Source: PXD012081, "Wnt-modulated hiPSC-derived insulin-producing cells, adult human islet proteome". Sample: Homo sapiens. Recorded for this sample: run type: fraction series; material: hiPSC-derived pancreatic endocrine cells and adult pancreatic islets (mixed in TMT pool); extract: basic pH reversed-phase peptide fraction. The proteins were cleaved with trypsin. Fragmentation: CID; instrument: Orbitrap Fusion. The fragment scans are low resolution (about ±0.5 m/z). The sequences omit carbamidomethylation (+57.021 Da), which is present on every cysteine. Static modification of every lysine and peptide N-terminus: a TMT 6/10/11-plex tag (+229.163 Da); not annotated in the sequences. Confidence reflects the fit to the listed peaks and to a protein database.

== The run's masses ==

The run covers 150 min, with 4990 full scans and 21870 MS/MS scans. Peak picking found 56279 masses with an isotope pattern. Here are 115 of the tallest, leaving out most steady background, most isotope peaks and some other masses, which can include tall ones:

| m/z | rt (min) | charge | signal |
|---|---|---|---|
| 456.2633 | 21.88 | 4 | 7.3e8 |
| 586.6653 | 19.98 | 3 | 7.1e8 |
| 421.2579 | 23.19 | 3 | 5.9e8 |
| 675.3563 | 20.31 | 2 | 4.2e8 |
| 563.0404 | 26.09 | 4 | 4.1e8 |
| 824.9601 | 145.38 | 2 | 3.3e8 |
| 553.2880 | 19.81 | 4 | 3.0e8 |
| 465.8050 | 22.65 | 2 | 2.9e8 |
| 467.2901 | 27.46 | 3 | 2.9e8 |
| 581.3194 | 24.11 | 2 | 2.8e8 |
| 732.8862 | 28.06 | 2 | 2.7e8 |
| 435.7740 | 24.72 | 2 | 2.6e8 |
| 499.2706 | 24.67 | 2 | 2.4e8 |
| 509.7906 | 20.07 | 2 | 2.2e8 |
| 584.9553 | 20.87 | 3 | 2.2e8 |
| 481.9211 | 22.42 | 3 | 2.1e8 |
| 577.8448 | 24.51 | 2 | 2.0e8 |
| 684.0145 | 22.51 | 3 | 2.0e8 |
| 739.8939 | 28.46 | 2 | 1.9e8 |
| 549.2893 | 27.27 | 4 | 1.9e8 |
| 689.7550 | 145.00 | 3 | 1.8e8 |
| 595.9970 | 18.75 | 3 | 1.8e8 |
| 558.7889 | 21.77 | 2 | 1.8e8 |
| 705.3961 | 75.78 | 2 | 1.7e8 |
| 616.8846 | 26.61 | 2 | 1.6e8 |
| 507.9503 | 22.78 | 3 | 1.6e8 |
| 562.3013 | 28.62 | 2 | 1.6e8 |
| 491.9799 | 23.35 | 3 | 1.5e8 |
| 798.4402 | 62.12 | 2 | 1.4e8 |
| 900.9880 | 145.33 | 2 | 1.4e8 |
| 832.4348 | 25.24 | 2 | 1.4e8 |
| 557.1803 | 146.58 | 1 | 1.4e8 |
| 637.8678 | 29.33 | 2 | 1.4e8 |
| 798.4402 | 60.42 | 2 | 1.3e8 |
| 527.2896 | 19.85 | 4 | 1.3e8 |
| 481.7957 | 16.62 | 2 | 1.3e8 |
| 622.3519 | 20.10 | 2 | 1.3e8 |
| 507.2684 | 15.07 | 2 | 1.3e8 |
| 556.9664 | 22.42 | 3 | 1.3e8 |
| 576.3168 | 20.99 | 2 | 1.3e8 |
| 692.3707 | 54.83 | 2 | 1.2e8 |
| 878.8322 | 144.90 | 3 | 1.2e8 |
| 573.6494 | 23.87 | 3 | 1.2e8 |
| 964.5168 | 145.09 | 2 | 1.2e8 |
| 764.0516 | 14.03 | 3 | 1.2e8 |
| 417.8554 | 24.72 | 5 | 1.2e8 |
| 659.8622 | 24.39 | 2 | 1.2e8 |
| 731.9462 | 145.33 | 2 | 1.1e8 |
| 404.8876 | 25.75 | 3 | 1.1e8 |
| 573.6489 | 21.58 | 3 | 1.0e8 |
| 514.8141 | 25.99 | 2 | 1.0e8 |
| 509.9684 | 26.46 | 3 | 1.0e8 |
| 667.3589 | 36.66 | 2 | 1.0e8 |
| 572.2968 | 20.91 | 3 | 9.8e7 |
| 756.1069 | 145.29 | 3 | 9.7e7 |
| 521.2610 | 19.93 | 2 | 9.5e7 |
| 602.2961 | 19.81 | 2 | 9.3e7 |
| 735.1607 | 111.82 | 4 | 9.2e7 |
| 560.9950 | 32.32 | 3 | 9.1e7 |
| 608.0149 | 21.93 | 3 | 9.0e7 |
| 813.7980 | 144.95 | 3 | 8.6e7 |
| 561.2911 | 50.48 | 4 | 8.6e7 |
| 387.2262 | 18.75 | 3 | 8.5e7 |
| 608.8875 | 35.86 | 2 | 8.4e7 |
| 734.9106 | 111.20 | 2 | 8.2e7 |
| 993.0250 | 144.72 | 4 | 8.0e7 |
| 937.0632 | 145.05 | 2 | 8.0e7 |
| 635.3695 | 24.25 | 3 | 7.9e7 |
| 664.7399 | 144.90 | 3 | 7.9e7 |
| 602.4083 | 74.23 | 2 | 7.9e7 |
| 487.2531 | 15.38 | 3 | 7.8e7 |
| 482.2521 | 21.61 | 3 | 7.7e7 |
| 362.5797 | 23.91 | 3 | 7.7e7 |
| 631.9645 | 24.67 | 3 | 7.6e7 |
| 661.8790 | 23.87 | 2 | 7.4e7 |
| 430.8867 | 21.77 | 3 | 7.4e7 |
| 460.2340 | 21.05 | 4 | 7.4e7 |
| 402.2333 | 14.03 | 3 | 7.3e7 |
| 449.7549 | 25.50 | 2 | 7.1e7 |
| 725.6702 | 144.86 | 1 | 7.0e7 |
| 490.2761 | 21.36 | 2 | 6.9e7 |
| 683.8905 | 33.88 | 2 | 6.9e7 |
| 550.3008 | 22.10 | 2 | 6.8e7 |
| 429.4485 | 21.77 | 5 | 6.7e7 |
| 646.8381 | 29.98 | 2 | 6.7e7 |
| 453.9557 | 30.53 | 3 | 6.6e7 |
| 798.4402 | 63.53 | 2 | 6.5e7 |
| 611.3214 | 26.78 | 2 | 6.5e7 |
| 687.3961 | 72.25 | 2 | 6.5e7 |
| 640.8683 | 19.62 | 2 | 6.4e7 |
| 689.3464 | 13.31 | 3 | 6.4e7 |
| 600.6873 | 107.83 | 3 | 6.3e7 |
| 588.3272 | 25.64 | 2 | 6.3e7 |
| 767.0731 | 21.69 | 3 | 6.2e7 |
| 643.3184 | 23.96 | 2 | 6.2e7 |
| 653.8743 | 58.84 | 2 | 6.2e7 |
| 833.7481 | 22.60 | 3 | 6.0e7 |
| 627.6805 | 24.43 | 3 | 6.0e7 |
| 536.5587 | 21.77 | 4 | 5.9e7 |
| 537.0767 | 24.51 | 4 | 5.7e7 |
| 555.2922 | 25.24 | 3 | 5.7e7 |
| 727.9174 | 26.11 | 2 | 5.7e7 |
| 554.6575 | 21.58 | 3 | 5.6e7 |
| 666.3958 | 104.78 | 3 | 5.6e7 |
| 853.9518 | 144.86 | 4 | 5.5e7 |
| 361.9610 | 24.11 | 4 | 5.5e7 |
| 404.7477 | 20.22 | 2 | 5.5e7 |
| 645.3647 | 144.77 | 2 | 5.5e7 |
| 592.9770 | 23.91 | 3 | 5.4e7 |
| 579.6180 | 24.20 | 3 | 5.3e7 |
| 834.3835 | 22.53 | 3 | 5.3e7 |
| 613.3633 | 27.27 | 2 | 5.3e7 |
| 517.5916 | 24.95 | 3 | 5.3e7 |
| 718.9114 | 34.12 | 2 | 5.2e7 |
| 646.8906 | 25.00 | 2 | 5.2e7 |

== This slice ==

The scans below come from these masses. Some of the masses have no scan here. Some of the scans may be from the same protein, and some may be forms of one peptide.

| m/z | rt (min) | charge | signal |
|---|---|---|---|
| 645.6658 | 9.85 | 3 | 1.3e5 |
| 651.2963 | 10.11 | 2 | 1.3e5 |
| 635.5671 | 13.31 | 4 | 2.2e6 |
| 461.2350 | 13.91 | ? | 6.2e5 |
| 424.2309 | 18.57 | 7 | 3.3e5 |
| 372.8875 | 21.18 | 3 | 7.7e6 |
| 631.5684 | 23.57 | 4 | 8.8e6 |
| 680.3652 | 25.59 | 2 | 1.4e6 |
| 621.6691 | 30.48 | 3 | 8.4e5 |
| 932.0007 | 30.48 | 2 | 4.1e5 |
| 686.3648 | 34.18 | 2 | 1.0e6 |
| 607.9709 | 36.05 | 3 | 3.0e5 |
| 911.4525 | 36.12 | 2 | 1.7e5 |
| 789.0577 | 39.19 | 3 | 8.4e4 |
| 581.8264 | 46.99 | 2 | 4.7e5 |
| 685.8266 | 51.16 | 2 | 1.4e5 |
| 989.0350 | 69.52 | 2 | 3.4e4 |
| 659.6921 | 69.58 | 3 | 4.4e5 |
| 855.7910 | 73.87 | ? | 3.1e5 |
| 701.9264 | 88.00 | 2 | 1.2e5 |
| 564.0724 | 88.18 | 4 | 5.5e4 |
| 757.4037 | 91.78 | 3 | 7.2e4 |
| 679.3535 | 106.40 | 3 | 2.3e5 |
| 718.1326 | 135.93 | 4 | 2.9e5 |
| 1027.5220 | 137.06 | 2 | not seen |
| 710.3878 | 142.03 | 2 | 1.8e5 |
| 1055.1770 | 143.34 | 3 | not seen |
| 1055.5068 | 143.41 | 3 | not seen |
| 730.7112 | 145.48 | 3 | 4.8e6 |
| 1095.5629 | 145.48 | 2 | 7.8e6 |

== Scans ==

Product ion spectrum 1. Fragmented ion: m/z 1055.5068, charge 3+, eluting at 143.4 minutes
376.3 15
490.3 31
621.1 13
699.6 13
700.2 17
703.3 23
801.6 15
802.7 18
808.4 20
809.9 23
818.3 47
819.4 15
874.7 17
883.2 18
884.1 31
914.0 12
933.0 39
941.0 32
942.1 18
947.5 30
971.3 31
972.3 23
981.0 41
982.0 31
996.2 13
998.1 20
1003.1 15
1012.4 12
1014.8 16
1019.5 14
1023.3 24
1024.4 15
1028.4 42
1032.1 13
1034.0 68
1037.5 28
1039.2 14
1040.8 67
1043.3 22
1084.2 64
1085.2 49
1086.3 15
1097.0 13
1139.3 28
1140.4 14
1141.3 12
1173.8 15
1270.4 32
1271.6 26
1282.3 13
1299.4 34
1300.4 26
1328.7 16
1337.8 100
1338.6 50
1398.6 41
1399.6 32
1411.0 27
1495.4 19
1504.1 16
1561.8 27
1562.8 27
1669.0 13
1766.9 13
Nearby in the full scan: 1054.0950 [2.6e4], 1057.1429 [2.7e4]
Explained peaks:
y1 +K: 376.3
y2 +N: 490.3
y12^2: 802.7
y13 +Y: 1766.9
y13^2: 884.1
y15^2 +GA: 947.5
y16^2 +E: 1012.4
y17^2 +G: 1040.8
b5: 808.4
b6 +Y: 971.3
b7 +I: 1084.2
b9 +GE: 1270.4
b11 +GA: 1398.6
b13^2 +YG: 809.9
b14^2 +M[Oxidation]: 883.2
b15^2 +V: 933.0
b19^2: 1173.8
b22^2 +DN[Deamidated]V: 1337.8
y17-H2O^2: 1032.1
b4-H2O: 703.3
b6+i: 972.3
b7+i: 1085.2
Peptide: YTNLSYIGEGAYGM[Oxidation]VCSAYDN[Deamidated]VNK, probability 0.45; or YTN[Deamidated]LSYIGEGAYGM[Oxidation]VCSAYDNVNK, probability 0.05; or YTNLSYIGEGAYGM[Oxidation]VCSAYDNVN[Deamidated]K, probability 0.05

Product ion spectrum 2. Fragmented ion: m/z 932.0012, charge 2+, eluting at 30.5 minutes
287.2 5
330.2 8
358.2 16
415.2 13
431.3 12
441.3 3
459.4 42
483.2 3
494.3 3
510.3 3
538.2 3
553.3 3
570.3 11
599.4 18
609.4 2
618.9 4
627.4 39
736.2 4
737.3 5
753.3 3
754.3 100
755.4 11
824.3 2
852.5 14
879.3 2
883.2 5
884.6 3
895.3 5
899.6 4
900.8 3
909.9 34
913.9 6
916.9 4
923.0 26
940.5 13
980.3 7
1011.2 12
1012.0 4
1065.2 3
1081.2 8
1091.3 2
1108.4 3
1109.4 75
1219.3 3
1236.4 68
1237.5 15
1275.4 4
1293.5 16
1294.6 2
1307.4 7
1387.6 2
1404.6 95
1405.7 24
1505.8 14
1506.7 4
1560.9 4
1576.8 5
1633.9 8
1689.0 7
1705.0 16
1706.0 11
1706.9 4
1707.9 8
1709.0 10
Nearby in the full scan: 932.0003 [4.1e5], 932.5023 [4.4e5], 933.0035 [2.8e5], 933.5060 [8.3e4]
Explained peaks:
y6: 570.3
y8 +PS: 754.3
y10 +GE: 940.5
y13 +PQA: 1236.4
y13^2: 618.9
y14 +A: 1307.4
y15 +P: 1404.6
y16 +T: 1505.8
y16^2: 753.3
y17 +A: 1576.8
b1 +G: 287.2
b2 +A: 358.2
b3 +T: 459.4
b5 +PA: 627.4
b7 +PQ: 852.5
b9 +AG: 980.3
b10 +E: 1109.4
b12 +PS: 1293.5
b15 +PGL: 1560.9
b17 +GA: 1689.0
y6-NH3: 553.3
y8-NH3: 737.3
y15-NH3: 1387.6
b3-H2O: 441.3
b4-H2O: 538.2
b5-H2O: 609.4
a2: 330.2
a3: 431.3
a5: 599.4
a7: 824.3
precursor-H2O^2: 923.0
y8+i: 755.4
y13+i: 1237.5
b12+i: 1294.6
y15+i: 1405.7
y16+i: 1506.7
Peptide: GATPAPQAGEPSPGLGAR, probability 0.99

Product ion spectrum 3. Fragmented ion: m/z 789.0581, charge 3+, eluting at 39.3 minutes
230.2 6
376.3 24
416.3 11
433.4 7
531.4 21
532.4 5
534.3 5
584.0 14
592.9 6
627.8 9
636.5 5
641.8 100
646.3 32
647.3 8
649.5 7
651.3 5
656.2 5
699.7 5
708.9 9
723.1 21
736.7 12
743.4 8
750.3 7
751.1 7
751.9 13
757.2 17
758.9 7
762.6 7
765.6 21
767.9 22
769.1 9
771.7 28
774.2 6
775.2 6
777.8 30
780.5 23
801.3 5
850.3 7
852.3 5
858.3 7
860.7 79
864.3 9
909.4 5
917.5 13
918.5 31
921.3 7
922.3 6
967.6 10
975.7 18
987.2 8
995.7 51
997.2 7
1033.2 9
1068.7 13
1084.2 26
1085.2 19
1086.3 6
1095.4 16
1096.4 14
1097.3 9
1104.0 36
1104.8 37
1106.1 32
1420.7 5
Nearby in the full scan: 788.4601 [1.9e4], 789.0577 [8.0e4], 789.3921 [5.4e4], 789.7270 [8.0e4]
Explained peaks:
y1 +K: 376.3
y3 +CD: 651.3
y4 +N: 765.6
y10^2: 860.7
y12^2 +DD: 975.7
y13^2 +D: 1033.2
b2 +AD: 416.3
b3 +D: 531.4
b4 +D: 646.3
b6^2 +YK: 584.0
b7^2 +D: 641.8
b8^2 +Y: 723.1
b13^2: 995.7
b3+i: 532.4
b4+i: 647.3
Peptide: ADDDYKDYGVNCDK, probability 0.99

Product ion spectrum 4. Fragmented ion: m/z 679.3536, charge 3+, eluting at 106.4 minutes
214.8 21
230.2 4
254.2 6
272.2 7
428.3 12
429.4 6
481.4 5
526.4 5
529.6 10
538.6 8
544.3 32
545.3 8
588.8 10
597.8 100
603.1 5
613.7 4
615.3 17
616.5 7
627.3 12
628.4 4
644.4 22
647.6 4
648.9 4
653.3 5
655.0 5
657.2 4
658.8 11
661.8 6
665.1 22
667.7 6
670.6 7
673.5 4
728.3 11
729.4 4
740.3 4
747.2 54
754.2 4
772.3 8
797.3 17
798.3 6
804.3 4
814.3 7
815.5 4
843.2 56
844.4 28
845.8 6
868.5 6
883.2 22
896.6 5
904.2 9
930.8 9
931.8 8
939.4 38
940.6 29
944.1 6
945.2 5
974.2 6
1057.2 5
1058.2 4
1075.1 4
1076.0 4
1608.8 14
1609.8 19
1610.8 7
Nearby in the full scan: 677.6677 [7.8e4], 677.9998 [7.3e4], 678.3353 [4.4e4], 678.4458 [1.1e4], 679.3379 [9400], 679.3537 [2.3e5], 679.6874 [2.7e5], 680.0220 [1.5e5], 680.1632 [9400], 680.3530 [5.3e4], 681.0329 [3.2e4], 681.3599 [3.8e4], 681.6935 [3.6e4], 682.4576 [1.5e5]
Explained peaks:
y2 +PR: 272.2
y3 +R: 428.3
y3^2: 214.8
y5 +TD: 644.4
y8^2 +FGL: 481.4
y11^2 +DMT: 655.0
y13^2 +AL: 747.2
y14^2 +D: 804.3
y15^2 +Q: 868.5
b3 +AQD: 544.3
b4 +A: 615.3
b13: 1608.8
b14^2 +R: 883.2
y2-H2O: 254.2
y5-NH3: 627.3
y6-NH3: 740.3
b8-H2O^2: 529.6
y10-NH3^2 or y10-H2O^2: 588.8
b3+i: 545.3
y5-NH3+i: 628.4
Peptide: AQDALDMTFGLTDRPR, probability 0.99

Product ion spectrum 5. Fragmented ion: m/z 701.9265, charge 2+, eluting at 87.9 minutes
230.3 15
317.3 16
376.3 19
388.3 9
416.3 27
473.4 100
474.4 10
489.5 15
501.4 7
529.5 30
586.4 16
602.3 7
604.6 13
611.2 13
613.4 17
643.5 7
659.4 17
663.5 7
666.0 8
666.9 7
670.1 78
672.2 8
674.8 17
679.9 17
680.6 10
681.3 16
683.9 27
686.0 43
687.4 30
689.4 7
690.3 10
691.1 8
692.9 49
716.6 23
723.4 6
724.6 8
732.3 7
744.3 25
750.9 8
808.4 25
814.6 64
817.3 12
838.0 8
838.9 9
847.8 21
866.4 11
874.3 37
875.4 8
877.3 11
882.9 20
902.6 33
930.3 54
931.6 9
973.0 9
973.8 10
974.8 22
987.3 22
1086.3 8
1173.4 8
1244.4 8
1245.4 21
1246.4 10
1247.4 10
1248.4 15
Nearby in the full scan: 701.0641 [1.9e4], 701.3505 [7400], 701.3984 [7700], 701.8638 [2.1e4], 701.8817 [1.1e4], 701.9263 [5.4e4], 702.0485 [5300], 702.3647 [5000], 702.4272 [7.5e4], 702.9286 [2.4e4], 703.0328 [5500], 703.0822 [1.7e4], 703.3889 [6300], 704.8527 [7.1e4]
Explained peaks:
y1 +K: 376.3
y2 +P: 473.4
y3 +W: 659.4
y4 +G: 716.6
y5 +T: 817.3
y6 +G: 874.3
b1 +S: 317.3
b2 +V: 416.3
b3 +L: 529.5
b4 +G: 586.4
b5 +T: 687.4
b6 +G: 744.3
b7 +W: 930.3
a2: 388.3
a3: 501.4
precursor-H2O^2: 692.9
y2+i: 474.4
y6+i: 875.4
Peptide: SVLGTGWPK, probability 0.99

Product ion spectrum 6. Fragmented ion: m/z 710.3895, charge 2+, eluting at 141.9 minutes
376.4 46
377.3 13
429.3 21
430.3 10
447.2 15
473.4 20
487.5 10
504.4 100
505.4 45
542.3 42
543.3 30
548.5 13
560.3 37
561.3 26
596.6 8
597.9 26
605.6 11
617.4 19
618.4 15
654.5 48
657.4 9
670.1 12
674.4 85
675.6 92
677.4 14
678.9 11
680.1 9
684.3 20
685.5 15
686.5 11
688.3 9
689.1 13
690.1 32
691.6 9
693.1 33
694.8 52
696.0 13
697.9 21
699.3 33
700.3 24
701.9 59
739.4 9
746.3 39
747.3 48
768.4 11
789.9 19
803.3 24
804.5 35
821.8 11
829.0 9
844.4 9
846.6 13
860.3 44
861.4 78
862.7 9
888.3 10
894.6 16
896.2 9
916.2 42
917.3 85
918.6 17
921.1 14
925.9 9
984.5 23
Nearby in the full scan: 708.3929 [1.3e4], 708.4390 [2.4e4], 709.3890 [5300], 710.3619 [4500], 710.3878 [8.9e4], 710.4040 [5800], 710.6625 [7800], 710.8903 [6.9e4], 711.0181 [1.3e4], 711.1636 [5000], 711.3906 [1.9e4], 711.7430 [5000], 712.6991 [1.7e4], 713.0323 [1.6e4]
Explained peaks:
y1 +K: 376.4
y2 +A: 447.2
y4 +AV: 617.4
y5 +G: 674.4
b4: 746.3
b5 +G: 803.3
y2-H2O: 429.3
y5-NH3: 657.4
y1+i: 377.3
Peptide: EEEEGAVAK, probability 0.90

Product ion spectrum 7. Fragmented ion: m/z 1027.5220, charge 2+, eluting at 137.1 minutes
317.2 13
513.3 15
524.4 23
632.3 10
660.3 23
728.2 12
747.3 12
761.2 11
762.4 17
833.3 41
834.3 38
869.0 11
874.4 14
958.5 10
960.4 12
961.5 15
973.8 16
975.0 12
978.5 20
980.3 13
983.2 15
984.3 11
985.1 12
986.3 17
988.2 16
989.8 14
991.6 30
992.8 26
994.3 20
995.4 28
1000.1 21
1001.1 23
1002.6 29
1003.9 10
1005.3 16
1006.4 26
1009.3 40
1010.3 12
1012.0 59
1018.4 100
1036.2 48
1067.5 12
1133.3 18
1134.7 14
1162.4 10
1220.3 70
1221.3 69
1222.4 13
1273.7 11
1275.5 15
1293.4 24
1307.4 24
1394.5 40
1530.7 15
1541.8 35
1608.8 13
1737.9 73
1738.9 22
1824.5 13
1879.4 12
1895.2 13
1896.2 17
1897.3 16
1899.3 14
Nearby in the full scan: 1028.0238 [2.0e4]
Explained peaks:
y6: 761.2
y7 +L: 874.4
y8 +S: 961.5
y10 +DG: 1133.3
y11 +S: 1220.3
y12 +S: 1307.4
y13 +S: 1394.5
y14 +F: 1541.8
y16 +PV: 1737.9
b1 +S: 317.2
b3 +PV: 513.3
b4 +F: 660.3
b5 +S: 747.3
b8 +SSD: 1036.2
b11 +GSL: 1293.4
b13 +WE: 1608.8
y14-H2O^2: 762.4
b10-H2O: 1162.4
b11-H2O: 1275.5
a4: 632.3
y16+i: 1738.9
Peptide: SPVFSSSDGSLWETVAR, probability 0.99

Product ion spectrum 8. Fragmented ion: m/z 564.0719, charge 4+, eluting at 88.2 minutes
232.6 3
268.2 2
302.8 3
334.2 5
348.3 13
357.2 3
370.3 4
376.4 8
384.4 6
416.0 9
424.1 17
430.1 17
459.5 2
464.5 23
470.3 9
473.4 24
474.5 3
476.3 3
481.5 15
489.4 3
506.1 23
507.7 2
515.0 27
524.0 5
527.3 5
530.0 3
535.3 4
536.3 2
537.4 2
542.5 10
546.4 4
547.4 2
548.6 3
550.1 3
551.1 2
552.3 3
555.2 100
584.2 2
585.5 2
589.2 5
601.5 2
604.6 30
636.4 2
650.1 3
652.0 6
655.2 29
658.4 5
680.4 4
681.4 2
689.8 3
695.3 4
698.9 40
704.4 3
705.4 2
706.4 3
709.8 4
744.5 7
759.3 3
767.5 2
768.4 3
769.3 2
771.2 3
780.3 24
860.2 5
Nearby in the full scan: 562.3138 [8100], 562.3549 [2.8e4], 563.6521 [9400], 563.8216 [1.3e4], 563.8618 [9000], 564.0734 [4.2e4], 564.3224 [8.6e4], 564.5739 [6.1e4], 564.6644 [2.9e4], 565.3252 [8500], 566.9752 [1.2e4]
Explained peaks:
y1 +K: 376.4
y2 +L: 489.4
y3^2 +K: 424.1
y4^2 +D: 481.5
y5^2 +F: 555.2
y6^2 +V: 604.6
y7^2 +T: 655.2
y9^2 +YS: 780.3
b3 +PHA: 535.3
b4 +C: 695.3
b4^2: 348.3
b5^2 +Y: 430.1
b6^2 +S: 473.4
b10^2: 704.4
b6-H2O^2 or b2: 464.5
b3+i: 536.3
Peptide: PHACYSTVFDKLK, probability 0.99

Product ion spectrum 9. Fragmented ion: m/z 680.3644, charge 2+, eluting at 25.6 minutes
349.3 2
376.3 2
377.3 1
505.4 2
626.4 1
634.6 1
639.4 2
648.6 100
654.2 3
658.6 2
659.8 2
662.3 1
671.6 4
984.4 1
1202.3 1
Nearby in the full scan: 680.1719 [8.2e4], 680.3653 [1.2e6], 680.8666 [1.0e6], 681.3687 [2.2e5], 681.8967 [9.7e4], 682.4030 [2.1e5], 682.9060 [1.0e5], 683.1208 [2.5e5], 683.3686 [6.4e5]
Explained peaks:
y1 +K: 376.3
y2 +E: 505.4
a1: 349.3
precursor-H2O^2: 671.6
Peptide: FM[Oxidation]TTEEK, probability 0.65; or FDDTFEK, probability 0.15; or FEDAYEK, probability 0.05

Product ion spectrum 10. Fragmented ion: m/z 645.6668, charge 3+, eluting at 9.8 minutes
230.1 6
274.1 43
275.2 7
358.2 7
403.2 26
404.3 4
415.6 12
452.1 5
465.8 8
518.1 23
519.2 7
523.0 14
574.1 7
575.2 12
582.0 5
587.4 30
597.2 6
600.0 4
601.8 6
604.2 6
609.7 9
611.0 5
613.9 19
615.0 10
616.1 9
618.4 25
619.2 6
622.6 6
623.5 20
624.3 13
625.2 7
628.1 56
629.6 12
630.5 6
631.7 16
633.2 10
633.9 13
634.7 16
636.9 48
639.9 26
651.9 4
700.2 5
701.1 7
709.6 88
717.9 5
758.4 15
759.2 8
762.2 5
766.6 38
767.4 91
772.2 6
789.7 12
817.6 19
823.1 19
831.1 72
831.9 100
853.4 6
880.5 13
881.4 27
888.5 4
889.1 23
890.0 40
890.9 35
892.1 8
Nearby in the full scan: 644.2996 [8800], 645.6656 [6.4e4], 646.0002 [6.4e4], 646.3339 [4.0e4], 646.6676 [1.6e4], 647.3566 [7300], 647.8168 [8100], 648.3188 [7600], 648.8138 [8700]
Explained peaks:
y2 +VR: 274.1
y3 +E: 403.2
y4 +D: 518.1
y5 +D: 633.2
y6 +E: 762.2
y11^2: 789.7
b3^2 +QKN: 415.6
b4^2 +T: 465.8
b5^2 +N: 523.0
b6^2 +E: 587.4
b7^2 +E: 651.9
b8^2 +D: 709.6
b9^2 +D: 766.6
b10^2 +E: 831.1
precursor-H2O^3: 639.9
y3+i: 404.3
y4+i: 519.2
Peptide: QKNTNEEDDEVR, probability 0.99

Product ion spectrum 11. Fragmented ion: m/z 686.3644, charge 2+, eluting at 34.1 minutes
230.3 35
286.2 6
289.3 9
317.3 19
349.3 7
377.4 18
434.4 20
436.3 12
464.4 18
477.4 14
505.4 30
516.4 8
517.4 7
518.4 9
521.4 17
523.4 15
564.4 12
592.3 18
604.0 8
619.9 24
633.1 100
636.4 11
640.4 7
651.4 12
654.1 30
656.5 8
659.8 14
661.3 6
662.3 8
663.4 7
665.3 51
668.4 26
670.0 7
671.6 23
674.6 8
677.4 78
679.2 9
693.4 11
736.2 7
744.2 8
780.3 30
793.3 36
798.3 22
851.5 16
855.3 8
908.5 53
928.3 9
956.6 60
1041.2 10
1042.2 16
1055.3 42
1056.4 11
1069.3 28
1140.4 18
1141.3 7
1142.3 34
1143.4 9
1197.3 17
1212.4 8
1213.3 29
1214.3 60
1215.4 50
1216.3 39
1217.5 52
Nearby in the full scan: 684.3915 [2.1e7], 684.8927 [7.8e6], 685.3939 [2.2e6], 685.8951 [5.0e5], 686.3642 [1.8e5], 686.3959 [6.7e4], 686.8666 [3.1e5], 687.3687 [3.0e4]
Explained peaks:
y6: 636.4
y7 +G: 693.4
y8 +S: 780.3
y9 +A: 851.5
y10 +G: 908.5
y11 +F: 1055.3
b1 +S: 317.3
b2 +F: 464.4
b3 +G: 521.4
b4 +A: 592.3
b5 +S: 679.2
b6 +G: 736.2
b7 +G: 793.3
b8 +Y: 956.6
b10 +IA: 1140.4
y3-NH3: 286.2
b5-H2O: 661.3
a1: 289.3
a2: 436.3
a4: 564.4
a5: 651.4
precursor-H2O^2: 677.4
y11+i: 1056.4
b10+i: 1141.3
Peptide: SFGASGGYIAGR, probability 0.99

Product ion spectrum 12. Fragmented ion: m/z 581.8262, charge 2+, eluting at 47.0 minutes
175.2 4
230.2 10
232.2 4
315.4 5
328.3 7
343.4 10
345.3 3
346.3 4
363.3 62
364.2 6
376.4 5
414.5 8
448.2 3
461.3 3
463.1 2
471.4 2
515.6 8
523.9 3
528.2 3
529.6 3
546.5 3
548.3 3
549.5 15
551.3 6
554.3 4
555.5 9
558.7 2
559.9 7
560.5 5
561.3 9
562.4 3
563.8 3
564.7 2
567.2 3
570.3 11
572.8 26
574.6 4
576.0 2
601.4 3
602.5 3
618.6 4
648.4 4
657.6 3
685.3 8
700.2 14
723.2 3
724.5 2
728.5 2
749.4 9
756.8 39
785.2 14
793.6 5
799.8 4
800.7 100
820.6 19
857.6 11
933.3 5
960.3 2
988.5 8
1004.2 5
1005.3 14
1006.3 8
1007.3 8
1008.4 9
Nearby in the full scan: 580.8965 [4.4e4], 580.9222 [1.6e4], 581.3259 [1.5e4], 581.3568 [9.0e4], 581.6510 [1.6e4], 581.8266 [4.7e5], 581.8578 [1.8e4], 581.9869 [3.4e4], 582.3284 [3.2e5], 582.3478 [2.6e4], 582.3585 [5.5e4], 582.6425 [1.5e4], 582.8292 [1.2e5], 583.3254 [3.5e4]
Explained peaks:
y1 +R: 175.2
y3 +GM: 363.3
y6 +GLD: 648.4
y7 +T: 749.4
y8 +A: 820.6
b1 +L: 343.4
b2 +A: 414.5
b3 +T: 515.6
b6 +GLD: 800.7
b7 +G: 857.6
b8 +M: 988.5
y3-H2O: 345.3
y3-NH3: 346.3
y4-NH3: 461.3
a1: 315.4
a5: 657.6
precursor-H2O^2: 572.8
y3+i: 364.2
Peptide: LATGLDGMR, probability 0.99

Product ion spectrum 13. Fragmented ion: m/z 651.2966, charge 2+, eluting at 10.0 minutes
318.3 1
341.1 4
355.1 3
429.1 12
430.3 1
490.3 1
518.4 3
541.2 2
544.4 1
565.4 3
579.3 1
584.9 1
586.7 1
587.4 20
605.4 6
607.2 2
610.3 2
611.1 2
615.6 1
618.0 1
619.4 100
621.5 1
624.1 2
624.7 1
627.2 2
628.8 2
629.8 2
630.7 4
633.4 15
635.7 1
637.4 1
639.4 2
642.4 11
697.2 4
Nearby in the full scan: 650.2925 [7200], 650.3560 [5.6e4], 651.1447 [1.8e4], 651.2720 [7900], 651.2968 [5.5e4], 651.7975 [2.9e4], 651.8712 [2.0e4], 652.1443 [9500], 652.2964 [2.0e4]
Explained peaks:
y6: 697.2
b3 +M[Oxidation]ID: 605.4
b3-H2O: 587.4
precursor-H2O^2: 642.4
Peptide: M[Oxidation]IDM[Oxidation]GSACR, probability 0.90

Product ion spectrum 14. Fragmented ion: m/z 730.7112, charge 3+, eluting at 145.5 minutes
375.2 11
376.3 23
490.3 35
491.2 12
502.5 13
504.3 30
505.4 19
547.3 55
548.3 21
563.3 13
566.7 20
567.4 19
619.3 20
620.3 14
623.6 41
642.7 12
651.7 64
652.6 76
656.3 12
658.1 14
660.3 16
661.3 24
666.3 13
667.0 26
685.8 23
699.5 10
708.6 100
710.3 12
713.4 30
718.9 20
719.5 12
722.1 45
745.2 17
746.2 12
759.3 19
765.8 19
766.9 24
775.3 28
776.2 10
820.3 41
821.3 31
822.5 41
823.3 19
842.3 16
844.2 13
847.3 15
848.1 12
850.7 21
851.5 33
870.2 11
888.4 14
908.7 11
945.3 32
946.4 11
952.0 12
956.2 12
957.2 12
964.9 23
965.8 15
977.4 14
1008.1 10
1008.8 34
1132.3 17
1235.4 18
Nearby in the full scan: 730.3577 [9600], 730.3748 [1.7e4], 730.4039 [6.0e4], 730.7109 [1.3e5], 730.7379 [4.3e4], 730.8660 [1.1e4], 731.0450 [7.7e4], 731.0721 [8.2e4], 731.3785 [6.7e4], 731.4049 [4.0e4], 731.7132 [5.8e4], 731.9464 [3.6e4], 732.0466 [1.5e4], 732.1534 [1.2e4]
Explained peaks:
y3 +LSR: 375.2
y4 +D: 490.3
y5 +G: 547.3
y7 +DL: 775.3
y8 +L: 888.4
b3 +ADF: 563.3
b5 +PV: 759.3
b8 +DEE: 1132.3
b9^2 +L: 623.6
b10^2 +G: 651.7
b11^2 +L: 708.6
b13^2 +DL: 822.5
b15^2 +GD: 908.7
b16^2 +L: 964.9
b17^2 +S: 1008.8
b11-H2O^2: 699.5
y6 or b4: 660.3
y14^2 or b12^2: 765.8
y9 or y17^2: 945.3
y4+i: 491.2
y5+i: 548.3
y7+i: 776.2
Peptide: ADFPVDEELGLDLGDLSR, probability 0.90

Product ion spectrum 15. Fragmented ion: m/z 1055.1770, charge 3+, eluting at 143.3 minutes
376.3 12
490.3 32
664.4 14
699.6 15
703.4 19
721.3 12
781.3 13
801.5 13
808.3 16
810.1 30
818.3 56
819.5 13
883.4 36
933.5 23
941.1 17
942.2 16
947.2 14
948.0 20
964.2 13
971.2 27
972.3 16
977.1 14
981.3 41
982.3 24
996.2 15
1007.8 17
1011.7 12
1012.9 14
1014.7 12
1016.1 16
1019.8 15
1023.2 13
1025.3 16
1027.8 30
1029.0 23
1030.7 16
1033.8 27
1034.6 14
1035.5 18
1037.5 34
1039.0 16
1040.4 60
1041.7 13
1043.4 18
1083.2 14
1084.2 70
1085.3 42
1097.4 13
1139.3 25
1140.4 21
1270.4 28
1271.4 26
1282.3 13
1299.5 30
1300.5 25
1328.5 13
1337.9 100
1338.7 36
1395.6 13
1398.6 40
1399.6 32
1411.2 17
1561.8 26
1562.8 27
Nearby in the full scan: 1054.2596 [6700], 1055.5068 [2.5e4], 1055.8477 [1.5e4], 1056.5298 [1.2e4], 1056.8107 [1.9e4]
Explained peaks:
y1 +K: 376.3
y2 +N: 490.3
y4 +NV: 703.4
y5 +D: 818.3
y6 +Y: 981.3
y8 +SA: 1139.3
y9 +C: 1299.5
y15^2: 947.2
y16^2 +E: 1011.7
y17^2 +G: 1040.4
y18^2 +I: 1097.4
b4: 721.3
b5 +S: 808.3
b6 +Y: 971.2
b7 +I: 1084.2
b9 +GE: 1270.4
b12 +GAY: 1561.8
b12^2: 781.3
b13^2 +G: 810.1
b16^2 +M[Oxidation]VC: 1012.9
b22^2: 1337.9
y6-NH3: 964.2
b22-H2O^2: 1328.5
y10^2 or b11^2: 699.6
y13^2 or b14^2: 883.4
y10 or b11: 1398.6
b6+i: 972.3
y6+i: 982.3
b7+i: 1085.3
y8+i: 1140.4
b9+i: 1271.4
y9+i: 1300.5
b12+i: 1562.8
Peptide: YTNLSYIGEGAYGM[Oxidation]VCSAYDNVNK, probability 0.99

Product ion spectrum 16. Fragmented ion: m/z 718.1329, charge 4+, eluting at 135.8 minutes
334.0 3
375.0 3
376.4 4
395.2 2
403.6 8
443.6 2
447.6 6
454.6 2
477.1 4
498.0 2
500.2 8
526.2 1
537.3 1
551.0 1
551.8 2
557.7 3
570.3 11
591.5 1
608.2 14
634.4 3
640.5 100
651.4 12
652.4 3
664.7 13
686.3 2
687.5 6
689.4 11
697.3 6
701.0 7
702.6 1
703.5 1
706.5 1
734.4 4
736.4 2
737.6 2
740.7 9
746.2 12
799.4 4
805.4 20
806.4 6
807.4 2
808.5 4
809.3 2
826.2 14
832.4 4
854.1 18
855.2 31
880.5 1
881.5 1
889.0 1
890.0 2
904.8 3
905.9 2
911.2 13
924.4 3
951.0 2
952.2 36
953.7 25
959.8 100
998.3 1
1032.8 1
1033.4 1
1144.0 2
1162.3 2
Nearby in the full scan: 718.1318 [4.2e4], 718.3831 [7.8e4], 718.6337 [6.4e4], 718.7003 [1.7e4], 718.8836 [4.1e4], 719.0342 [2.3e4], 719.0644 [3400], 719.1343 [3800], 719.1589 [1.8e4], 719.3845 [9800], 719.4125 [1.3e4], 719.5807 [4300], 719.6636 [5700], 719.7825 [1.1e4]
Explained peaks:
y1 +K: 376.4
y6^2: 557.7
y8^2 +IT: 664.7
y9^2 +Y: 746.2
y9^3: 498.0
y10^2 +C: 826.2
y11^3 +G: 570.3
y12^2 +I: 911.2
y13^2 +P: 959.8
y13^3: 640.5
y14^3 +F: 689.4
y16^3 +PG: 740.7
b3 +FCN: 651.4
b5 +PG: 805.4
b6 +F: 952.2
b16^2: 1144.0
b3+i: 652.4
b5+i: 806.4
Peptide: FCNPGFPIGCYITDKGHAK, probability 0.99

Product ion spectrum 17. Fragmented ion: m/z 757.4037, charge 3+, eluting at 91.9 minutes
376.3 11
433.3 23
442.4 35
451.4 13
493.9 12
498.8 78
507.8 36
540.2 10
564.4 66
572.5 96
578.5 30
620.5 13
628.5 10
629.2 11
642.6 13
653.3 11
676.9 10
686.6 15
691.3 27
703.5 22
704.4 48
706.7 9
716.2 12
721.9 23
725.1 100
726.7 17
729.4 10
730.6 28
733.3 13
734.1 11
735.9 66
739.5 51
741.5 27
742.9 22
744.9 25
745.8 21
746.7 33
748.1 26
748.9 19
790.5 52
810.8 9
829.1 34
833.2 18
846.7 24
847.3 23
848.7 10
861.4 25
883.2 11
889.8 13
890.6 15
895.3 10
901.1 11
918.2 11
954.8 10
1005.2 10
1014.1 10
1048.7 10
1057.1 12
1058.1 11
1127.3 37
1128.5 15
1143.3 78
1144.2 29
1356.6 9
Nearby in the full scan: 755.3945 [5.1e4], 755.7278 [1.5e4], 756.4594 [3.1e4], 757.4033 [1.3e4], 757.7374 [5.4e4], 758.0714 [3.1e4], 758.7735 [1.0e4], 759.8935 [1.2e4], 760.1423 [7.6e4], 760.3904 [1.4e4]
Explained peaks:
y6: 691.3
y8 +NI: 918.2
y10 +PQ: 1143.3
y10^2: 572.5
y11^2 +L: 629.2
b8^2: 507.8
b9 +L: 1127.3
b9^2: 564.4
b13^2: 790.5
b14^2 +L: 846.7
b15^2 +S: 890.6
b16^2 +Q: 954.8
b17^2 +T: 1005.2
b18^2 +S: 1048.7
b7-H2O: 883.2
y10+i: 1144.2
Peptide: HSSDASSLLPQNILSQTSR, probability 0.99

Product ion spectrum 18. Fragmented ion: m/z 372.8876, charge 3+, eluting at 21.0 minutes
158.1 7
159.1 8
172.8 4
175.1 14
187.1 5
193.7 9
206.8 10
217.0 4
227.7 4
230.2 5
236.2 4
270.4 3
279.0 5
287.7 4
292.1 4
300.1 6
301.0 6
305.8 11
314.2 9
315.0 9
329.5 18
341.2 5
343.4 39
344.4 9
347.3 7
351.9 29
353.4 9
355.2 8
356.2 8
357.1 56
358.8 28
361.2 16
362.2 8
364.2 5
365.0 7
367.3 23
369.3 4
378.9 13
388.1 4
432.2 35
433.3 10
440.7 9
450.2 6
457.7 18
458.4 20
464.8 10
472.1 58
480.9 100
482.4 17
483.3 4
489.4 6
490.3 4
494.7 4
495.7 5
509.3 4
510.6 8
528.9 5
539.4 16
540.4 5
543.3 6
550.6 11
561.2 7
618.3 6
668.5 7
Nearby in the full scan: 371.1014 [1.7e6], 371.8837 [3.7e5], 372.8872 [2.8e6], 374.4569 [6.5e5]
Explained peaks:
y1 +R: 175.1
y2 +W: 361.2
y3 +A: 432.2
y4 +E: 561.2
y5 +G: 618.3
b1^2 +R: 193.7
b4^2 +LGE: 343.4
b5^2 +A: 378.9
b6^2 +W: 472.1
b2-NH3: 482.4
b3-NH3: 539.4
precursor-H2O^3: 367.3
imm W: 159.1
y3+i: 433.3
b2-NH3+i: 483.3
b3-NH3+i: 540.4
Peptide: RLGEAWR, probability 0.99

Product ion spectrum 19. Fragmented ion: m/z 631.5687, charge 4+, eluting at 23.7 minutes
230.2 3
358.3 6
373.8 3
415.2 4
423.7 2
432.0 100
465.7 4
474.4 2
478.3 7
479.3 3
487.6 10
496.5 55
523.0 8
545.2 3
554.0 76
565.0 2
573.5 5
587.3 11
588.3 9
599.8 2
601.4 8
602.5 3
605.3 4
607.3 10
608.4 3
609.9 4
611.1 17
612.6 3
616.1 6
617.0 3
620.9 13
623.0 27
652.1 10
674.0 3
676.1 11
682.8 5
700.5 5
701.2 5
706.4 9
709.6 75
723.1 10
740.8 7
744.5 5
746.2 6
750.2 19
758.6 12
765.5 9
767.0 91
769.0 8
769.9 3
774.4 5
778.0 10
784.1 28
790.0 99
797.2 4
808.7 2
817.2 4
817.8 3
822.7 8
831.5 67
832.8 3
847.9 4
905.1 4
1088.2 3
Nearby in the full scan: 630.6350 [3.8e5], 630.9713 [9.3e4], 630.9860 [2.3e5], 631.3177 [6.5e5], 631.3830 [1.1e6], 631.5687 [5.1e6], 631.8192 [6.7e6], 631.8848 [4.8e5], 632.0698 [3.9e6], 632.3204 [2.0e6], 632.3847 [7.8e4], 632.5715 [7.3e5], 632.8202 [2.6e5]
Against scan 10, the neutral mass is about 588.27 Da heavier. Recurring here: scan 10's b6^2, b7^2, b8^2, b9^2 and b10^2.
Explained peaks:
y4: 478.3
y5 +E: 607.3
y7^2 +VR: 432.0
y8^2 +E: 496.5
y9^2 +D: 554.0
y10^2 +D: 611.1
y11^2 +E: 676.1
y14^2 +TNE: 847.9
y15^2 +N: 905.1
y16^3 +K: 723.1
b6^2: 587.3
b7^2 +E: 652.1
b8^2 +D: 709.6
b9^2 +D: 767.0
b10^2 +E: 831.5
b14^3: 706.4
b15^3 +M: 750.2
b16^3 +T: 784.1
y4+i: 479.3
y5+i: 608.4
Peptide: QKNTNEEDDEVREAMTR, probability 0.99

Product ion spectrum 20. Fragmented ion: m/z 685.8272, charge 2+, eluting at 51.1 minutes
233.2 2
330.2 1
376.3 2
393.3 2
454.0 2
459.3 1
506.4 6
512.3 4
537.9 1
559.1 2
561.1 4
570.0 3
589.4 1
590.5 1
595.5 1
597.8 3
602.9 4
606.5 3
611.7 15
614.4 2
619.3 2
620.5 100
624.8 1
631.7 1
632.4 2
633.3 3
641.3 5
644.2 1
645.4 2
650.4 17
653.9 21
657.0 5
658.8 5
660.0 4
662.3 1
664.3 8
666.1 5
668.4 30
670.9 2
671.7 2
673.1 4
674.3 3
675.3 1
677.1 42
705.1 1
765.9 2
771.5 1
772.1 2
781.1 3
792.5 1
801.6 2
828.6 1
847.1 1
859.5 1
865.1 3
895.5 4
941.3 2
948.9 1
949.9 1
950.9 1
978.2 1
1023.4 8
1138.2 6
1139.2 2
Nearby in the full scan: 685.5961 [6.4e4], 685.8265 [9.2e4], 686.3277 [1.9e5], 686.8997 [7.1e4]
Explained peaks:
y7: 865.1
b2 +YI: 506.4
b3 +C: 666.1
b4 +D: 781.1
b5 +N: 895.5
b6 +Q: 1023.4
b7 +D: 1138.2
precursor-H2O^2: 677.1
b7+i: 1139.2
Peptide: YICDNQDTI, probability 0.99

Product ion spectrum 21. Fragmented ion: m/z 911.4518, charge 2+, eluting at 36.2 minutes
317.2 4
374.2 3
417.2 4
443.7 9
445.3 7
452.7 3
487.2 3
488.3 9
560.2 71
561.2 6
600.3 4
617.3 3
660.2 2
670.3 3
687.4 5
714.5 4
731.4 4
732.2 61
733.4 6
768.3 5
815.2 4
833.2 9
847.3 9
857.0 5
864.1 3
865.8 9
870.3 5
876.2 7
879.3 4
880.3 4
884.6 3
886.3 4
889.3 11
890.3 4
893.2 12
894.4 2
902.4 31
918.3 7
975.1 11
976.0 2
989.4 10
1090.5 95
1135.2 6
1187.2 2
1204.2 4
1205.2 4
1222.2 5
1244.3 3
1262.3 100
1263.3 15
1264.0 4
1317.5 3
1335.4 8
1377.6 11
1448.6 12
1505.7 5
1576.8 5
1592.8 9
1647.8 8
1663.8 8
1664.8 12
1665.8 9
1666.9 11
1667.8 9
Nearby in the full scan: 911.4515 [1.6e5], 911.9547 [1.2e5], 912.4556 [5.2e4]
Explained peaks:
y3 +QAR: 374.2
y4 +I: 487.2
y5 +L: 600.3
y6 +S: 687.4
y7 +C: 847.3
y8 +A: 918.3
y9 +A: 989.4
y10 +T: 1090.5
y12 +GD: 1262.3
y13 +D: 1377.6
y14 +Q: 1505.7
b1 +S: 317.2
b3 +QD: 560.2
b5 +GD: 732.2
b6 +T: 833.2
b9 +AAC: 1135.2
b11 +SL: 1335.4
b12 +I: 1448.6
y6-NH3: 670.3
b6-H2O: 815.2
b7-H2O: 886.3
b11-H2O: 1317.5
a2: 417.2
precursor-H2O^2: 902.4
b3+i: 561.2
b5+i: 733.4
y12+i: 1263.3
Peptide: SQDGDTAACSLIQAR, probability 0.99

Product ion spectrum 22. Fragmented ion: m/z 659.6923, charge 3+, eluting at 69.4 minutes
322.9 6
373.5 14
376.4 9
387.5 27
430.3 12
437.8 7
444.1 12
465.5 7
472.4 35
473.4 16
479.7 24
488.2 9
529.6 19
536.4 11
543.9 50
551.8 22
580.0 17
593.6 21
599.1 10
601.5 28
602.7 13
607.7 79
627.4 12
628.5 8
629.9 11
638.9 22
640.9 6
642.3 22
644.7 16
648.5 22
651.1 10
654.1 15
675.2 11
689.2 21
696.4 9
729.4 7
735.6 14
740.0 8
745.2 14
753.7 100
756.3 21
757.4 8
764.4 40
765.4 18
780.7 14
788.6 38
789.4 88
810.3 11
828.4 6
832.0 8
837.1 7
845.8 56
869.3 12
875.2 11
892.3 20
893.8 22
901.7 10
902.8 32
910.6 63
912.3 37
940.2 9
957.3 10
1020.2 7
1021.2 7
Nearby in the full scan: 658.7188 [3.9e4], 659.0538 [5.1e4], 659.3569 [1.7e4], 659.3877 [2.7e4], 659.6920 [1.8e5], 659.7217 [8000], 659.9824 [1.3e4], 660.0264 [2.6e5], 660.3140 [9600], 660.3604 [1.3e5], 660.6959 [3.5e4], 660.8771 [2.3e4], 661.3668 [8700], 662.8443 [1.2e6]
Explained peaks:
y4: 472.4
y5 +E: 601.5
y6 +Y: 764.4
y7 +Q: 892.3
y10^2 +LAQ: 602.7
y13^2 +REE: 810.3
b3^2 +ERE: 322.9
b8^2: 607.7
b9^2 +Y: 689.2
b10^2 +E: 753.7
b11^2 +A: 788.6
b12^2 +I: 845.8
y7-H2O^2: 437.8
b3-NH3: 627.4
b4-NH3: 756.3
b4-NH3+i: 757.4
y6+i: 765.4
Peptide: EREELAQQYEAILR, probability 0.99

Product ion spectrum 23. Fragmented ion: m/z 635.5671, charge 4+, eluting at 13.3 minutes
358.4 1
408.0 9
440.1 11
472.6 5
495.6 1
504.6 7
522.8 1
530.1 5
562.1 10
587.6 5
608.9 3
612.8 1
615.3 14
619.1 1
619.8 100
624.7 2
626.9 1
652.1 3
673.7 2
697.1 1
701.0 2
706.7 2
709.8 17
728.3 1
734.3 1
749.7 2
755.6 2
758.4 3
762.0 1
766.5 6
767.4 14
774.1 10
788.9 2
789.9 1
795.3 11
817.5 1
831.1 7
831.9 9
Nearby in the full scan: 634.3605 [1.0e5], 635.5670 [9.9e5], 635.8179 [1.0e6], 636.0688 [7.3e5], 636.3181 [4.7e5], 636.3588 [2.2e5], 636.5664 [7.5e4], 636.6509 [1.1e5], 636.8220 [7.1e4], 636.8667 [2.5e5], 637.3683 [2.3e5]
Against scan 19, this peptide measures about 15.99 Da heavier. Recurring here: that scan's b6^2, b7^2 and b8^2. Moved by the same mass, divided by the ion's charge: that scan's y7^2 to 440.1, y8^2 to 504.6, y9^2 to 562.1.
Explained peaks:
y7^2: 440.1
y8^2 +E: 504.6
y9^2 +D: 562.1
b6^2: 587.6
b7^2 +E: 652.1
b8^2 +D: 709.8
Peptide: QKNTNEEDDEVREAM[Oxidation]TR, probability 0.99

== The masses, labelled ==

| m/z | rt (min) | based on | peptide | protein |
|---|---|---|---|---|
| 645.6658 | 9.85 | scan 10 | QKNTNEEDDEVR | MRE11 |
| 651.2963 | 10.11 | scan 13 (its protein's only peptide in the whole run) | M[Oxidation]IDM[Oxidation]GSACR | KIF2C (rests on one peptide) |
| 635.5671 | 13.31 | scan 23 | QKNTNEEDDEVREAM[Oxidation]TR | MRE11 |
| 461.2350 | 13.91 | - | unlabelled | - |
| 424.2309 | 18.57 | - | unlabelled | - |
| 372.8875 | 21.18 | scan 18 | RLGEAWR | NES |
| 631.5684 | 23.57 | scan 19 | QKNTNEEDDEVREAMTR | MRE11 |
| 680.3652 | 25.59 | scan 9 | FM[Oxidation]TTEEK (uncertain) | KHDC4, if the peptide is right |
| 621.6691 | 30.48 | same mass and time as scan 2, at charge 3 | GATPAPQAGEPSPGLGAR | RTN1 |
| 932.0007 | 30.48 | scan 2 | GATPAPQAGEPSPGLGAR | RTN1 |
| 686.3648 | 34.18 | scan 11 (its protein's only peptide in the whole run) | SFGASGGYIAGR | SPTLC3 (rests on one peptide) |
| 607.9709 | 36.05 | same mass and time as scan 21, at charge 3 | SQDGDTAACSLIQAR | INTS1 |
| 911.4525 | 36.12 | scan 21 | SQDGDTAACSLIQAR | INTS1 |
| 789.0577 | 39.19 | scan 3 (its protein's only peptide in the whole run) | ADDDYKDYGVNCDK | TCEA3 (rests on one peptide) |
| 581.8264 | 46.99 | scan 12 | LATGLDGMR | OPCML |
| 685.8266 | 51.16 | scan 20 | YICDNQDTI | ALB of Bos taurus, a contaminant |
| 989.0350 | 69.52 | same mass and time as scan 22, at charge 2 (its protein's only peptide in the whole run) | EREELAQQYEAILR | SV2A (rests on one peptide) |
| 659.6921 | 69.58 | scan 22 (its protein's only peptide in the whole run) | EREELAQQYEAILR | SV2A (rests on one peptide) |
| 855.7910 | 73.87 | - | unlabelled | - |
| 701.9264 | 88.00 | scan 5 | SVLGTGWPK | HECTD4 |
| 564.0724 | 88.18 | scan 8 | PHACYSTVFDKLK | ALB of Bos taurus, a contaminant |
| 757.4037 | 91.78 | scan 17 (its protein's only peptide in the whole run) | HSSDASSLLPQNILSQTSR | WAC (rests on one peptide) |
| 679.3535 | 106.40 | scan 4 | AQDALDMTFGLTDRPR | PDIA2 |
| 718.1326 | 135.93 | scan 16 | FCNPGFPIGCYITDKGHAK | TM9SF2 |
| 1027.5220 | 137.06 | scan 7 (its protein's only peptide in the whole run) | SPVFSSSDGSLWETVAR | BRAT1 (rests on one peptide) |
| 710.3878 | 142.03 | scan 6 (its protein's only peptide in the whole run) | EEEEGAVAK | MAP3K10 (rests on one peptide) |
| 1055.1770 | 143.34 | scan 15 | YTNLSYIGEGAYGM[Oxidation]VCSAYDNVNK | MAPK1 |
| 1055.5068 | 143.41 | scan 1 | YTNLSYIGEGAYGM[Oxidation]VCSAYDN[Deamidated]VNK (only a guess) | MAPK1, if the peptide is right |
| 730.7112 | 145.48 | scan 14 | ADFPVDEELGLDLGDLSR | PDIA2 |
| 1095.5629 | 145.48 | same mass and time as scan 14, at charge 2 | ADFPVDEELGLDLGDLSR | PDIA2 |

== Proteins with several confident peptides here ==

- Scans 4 and 14: 2 peptides of Protein disulfide-isomerase A2 (PDIA2, Q13087). These scans cover residues 194-209 and 232-249 of its 525 residues.
- Scans 8 and 20: 2 peptides of Albumin (ALB, P02769, Bos taurus), a common contaminant. These scans cover residues 286-294 and 389-401 of its 607 residues.
- Scans 10, 19 and 23: 2 peptides of Double-strand break repair protein MRE11 (MRE11, P49959). These scans cover residues 509-525 of its 708 residues.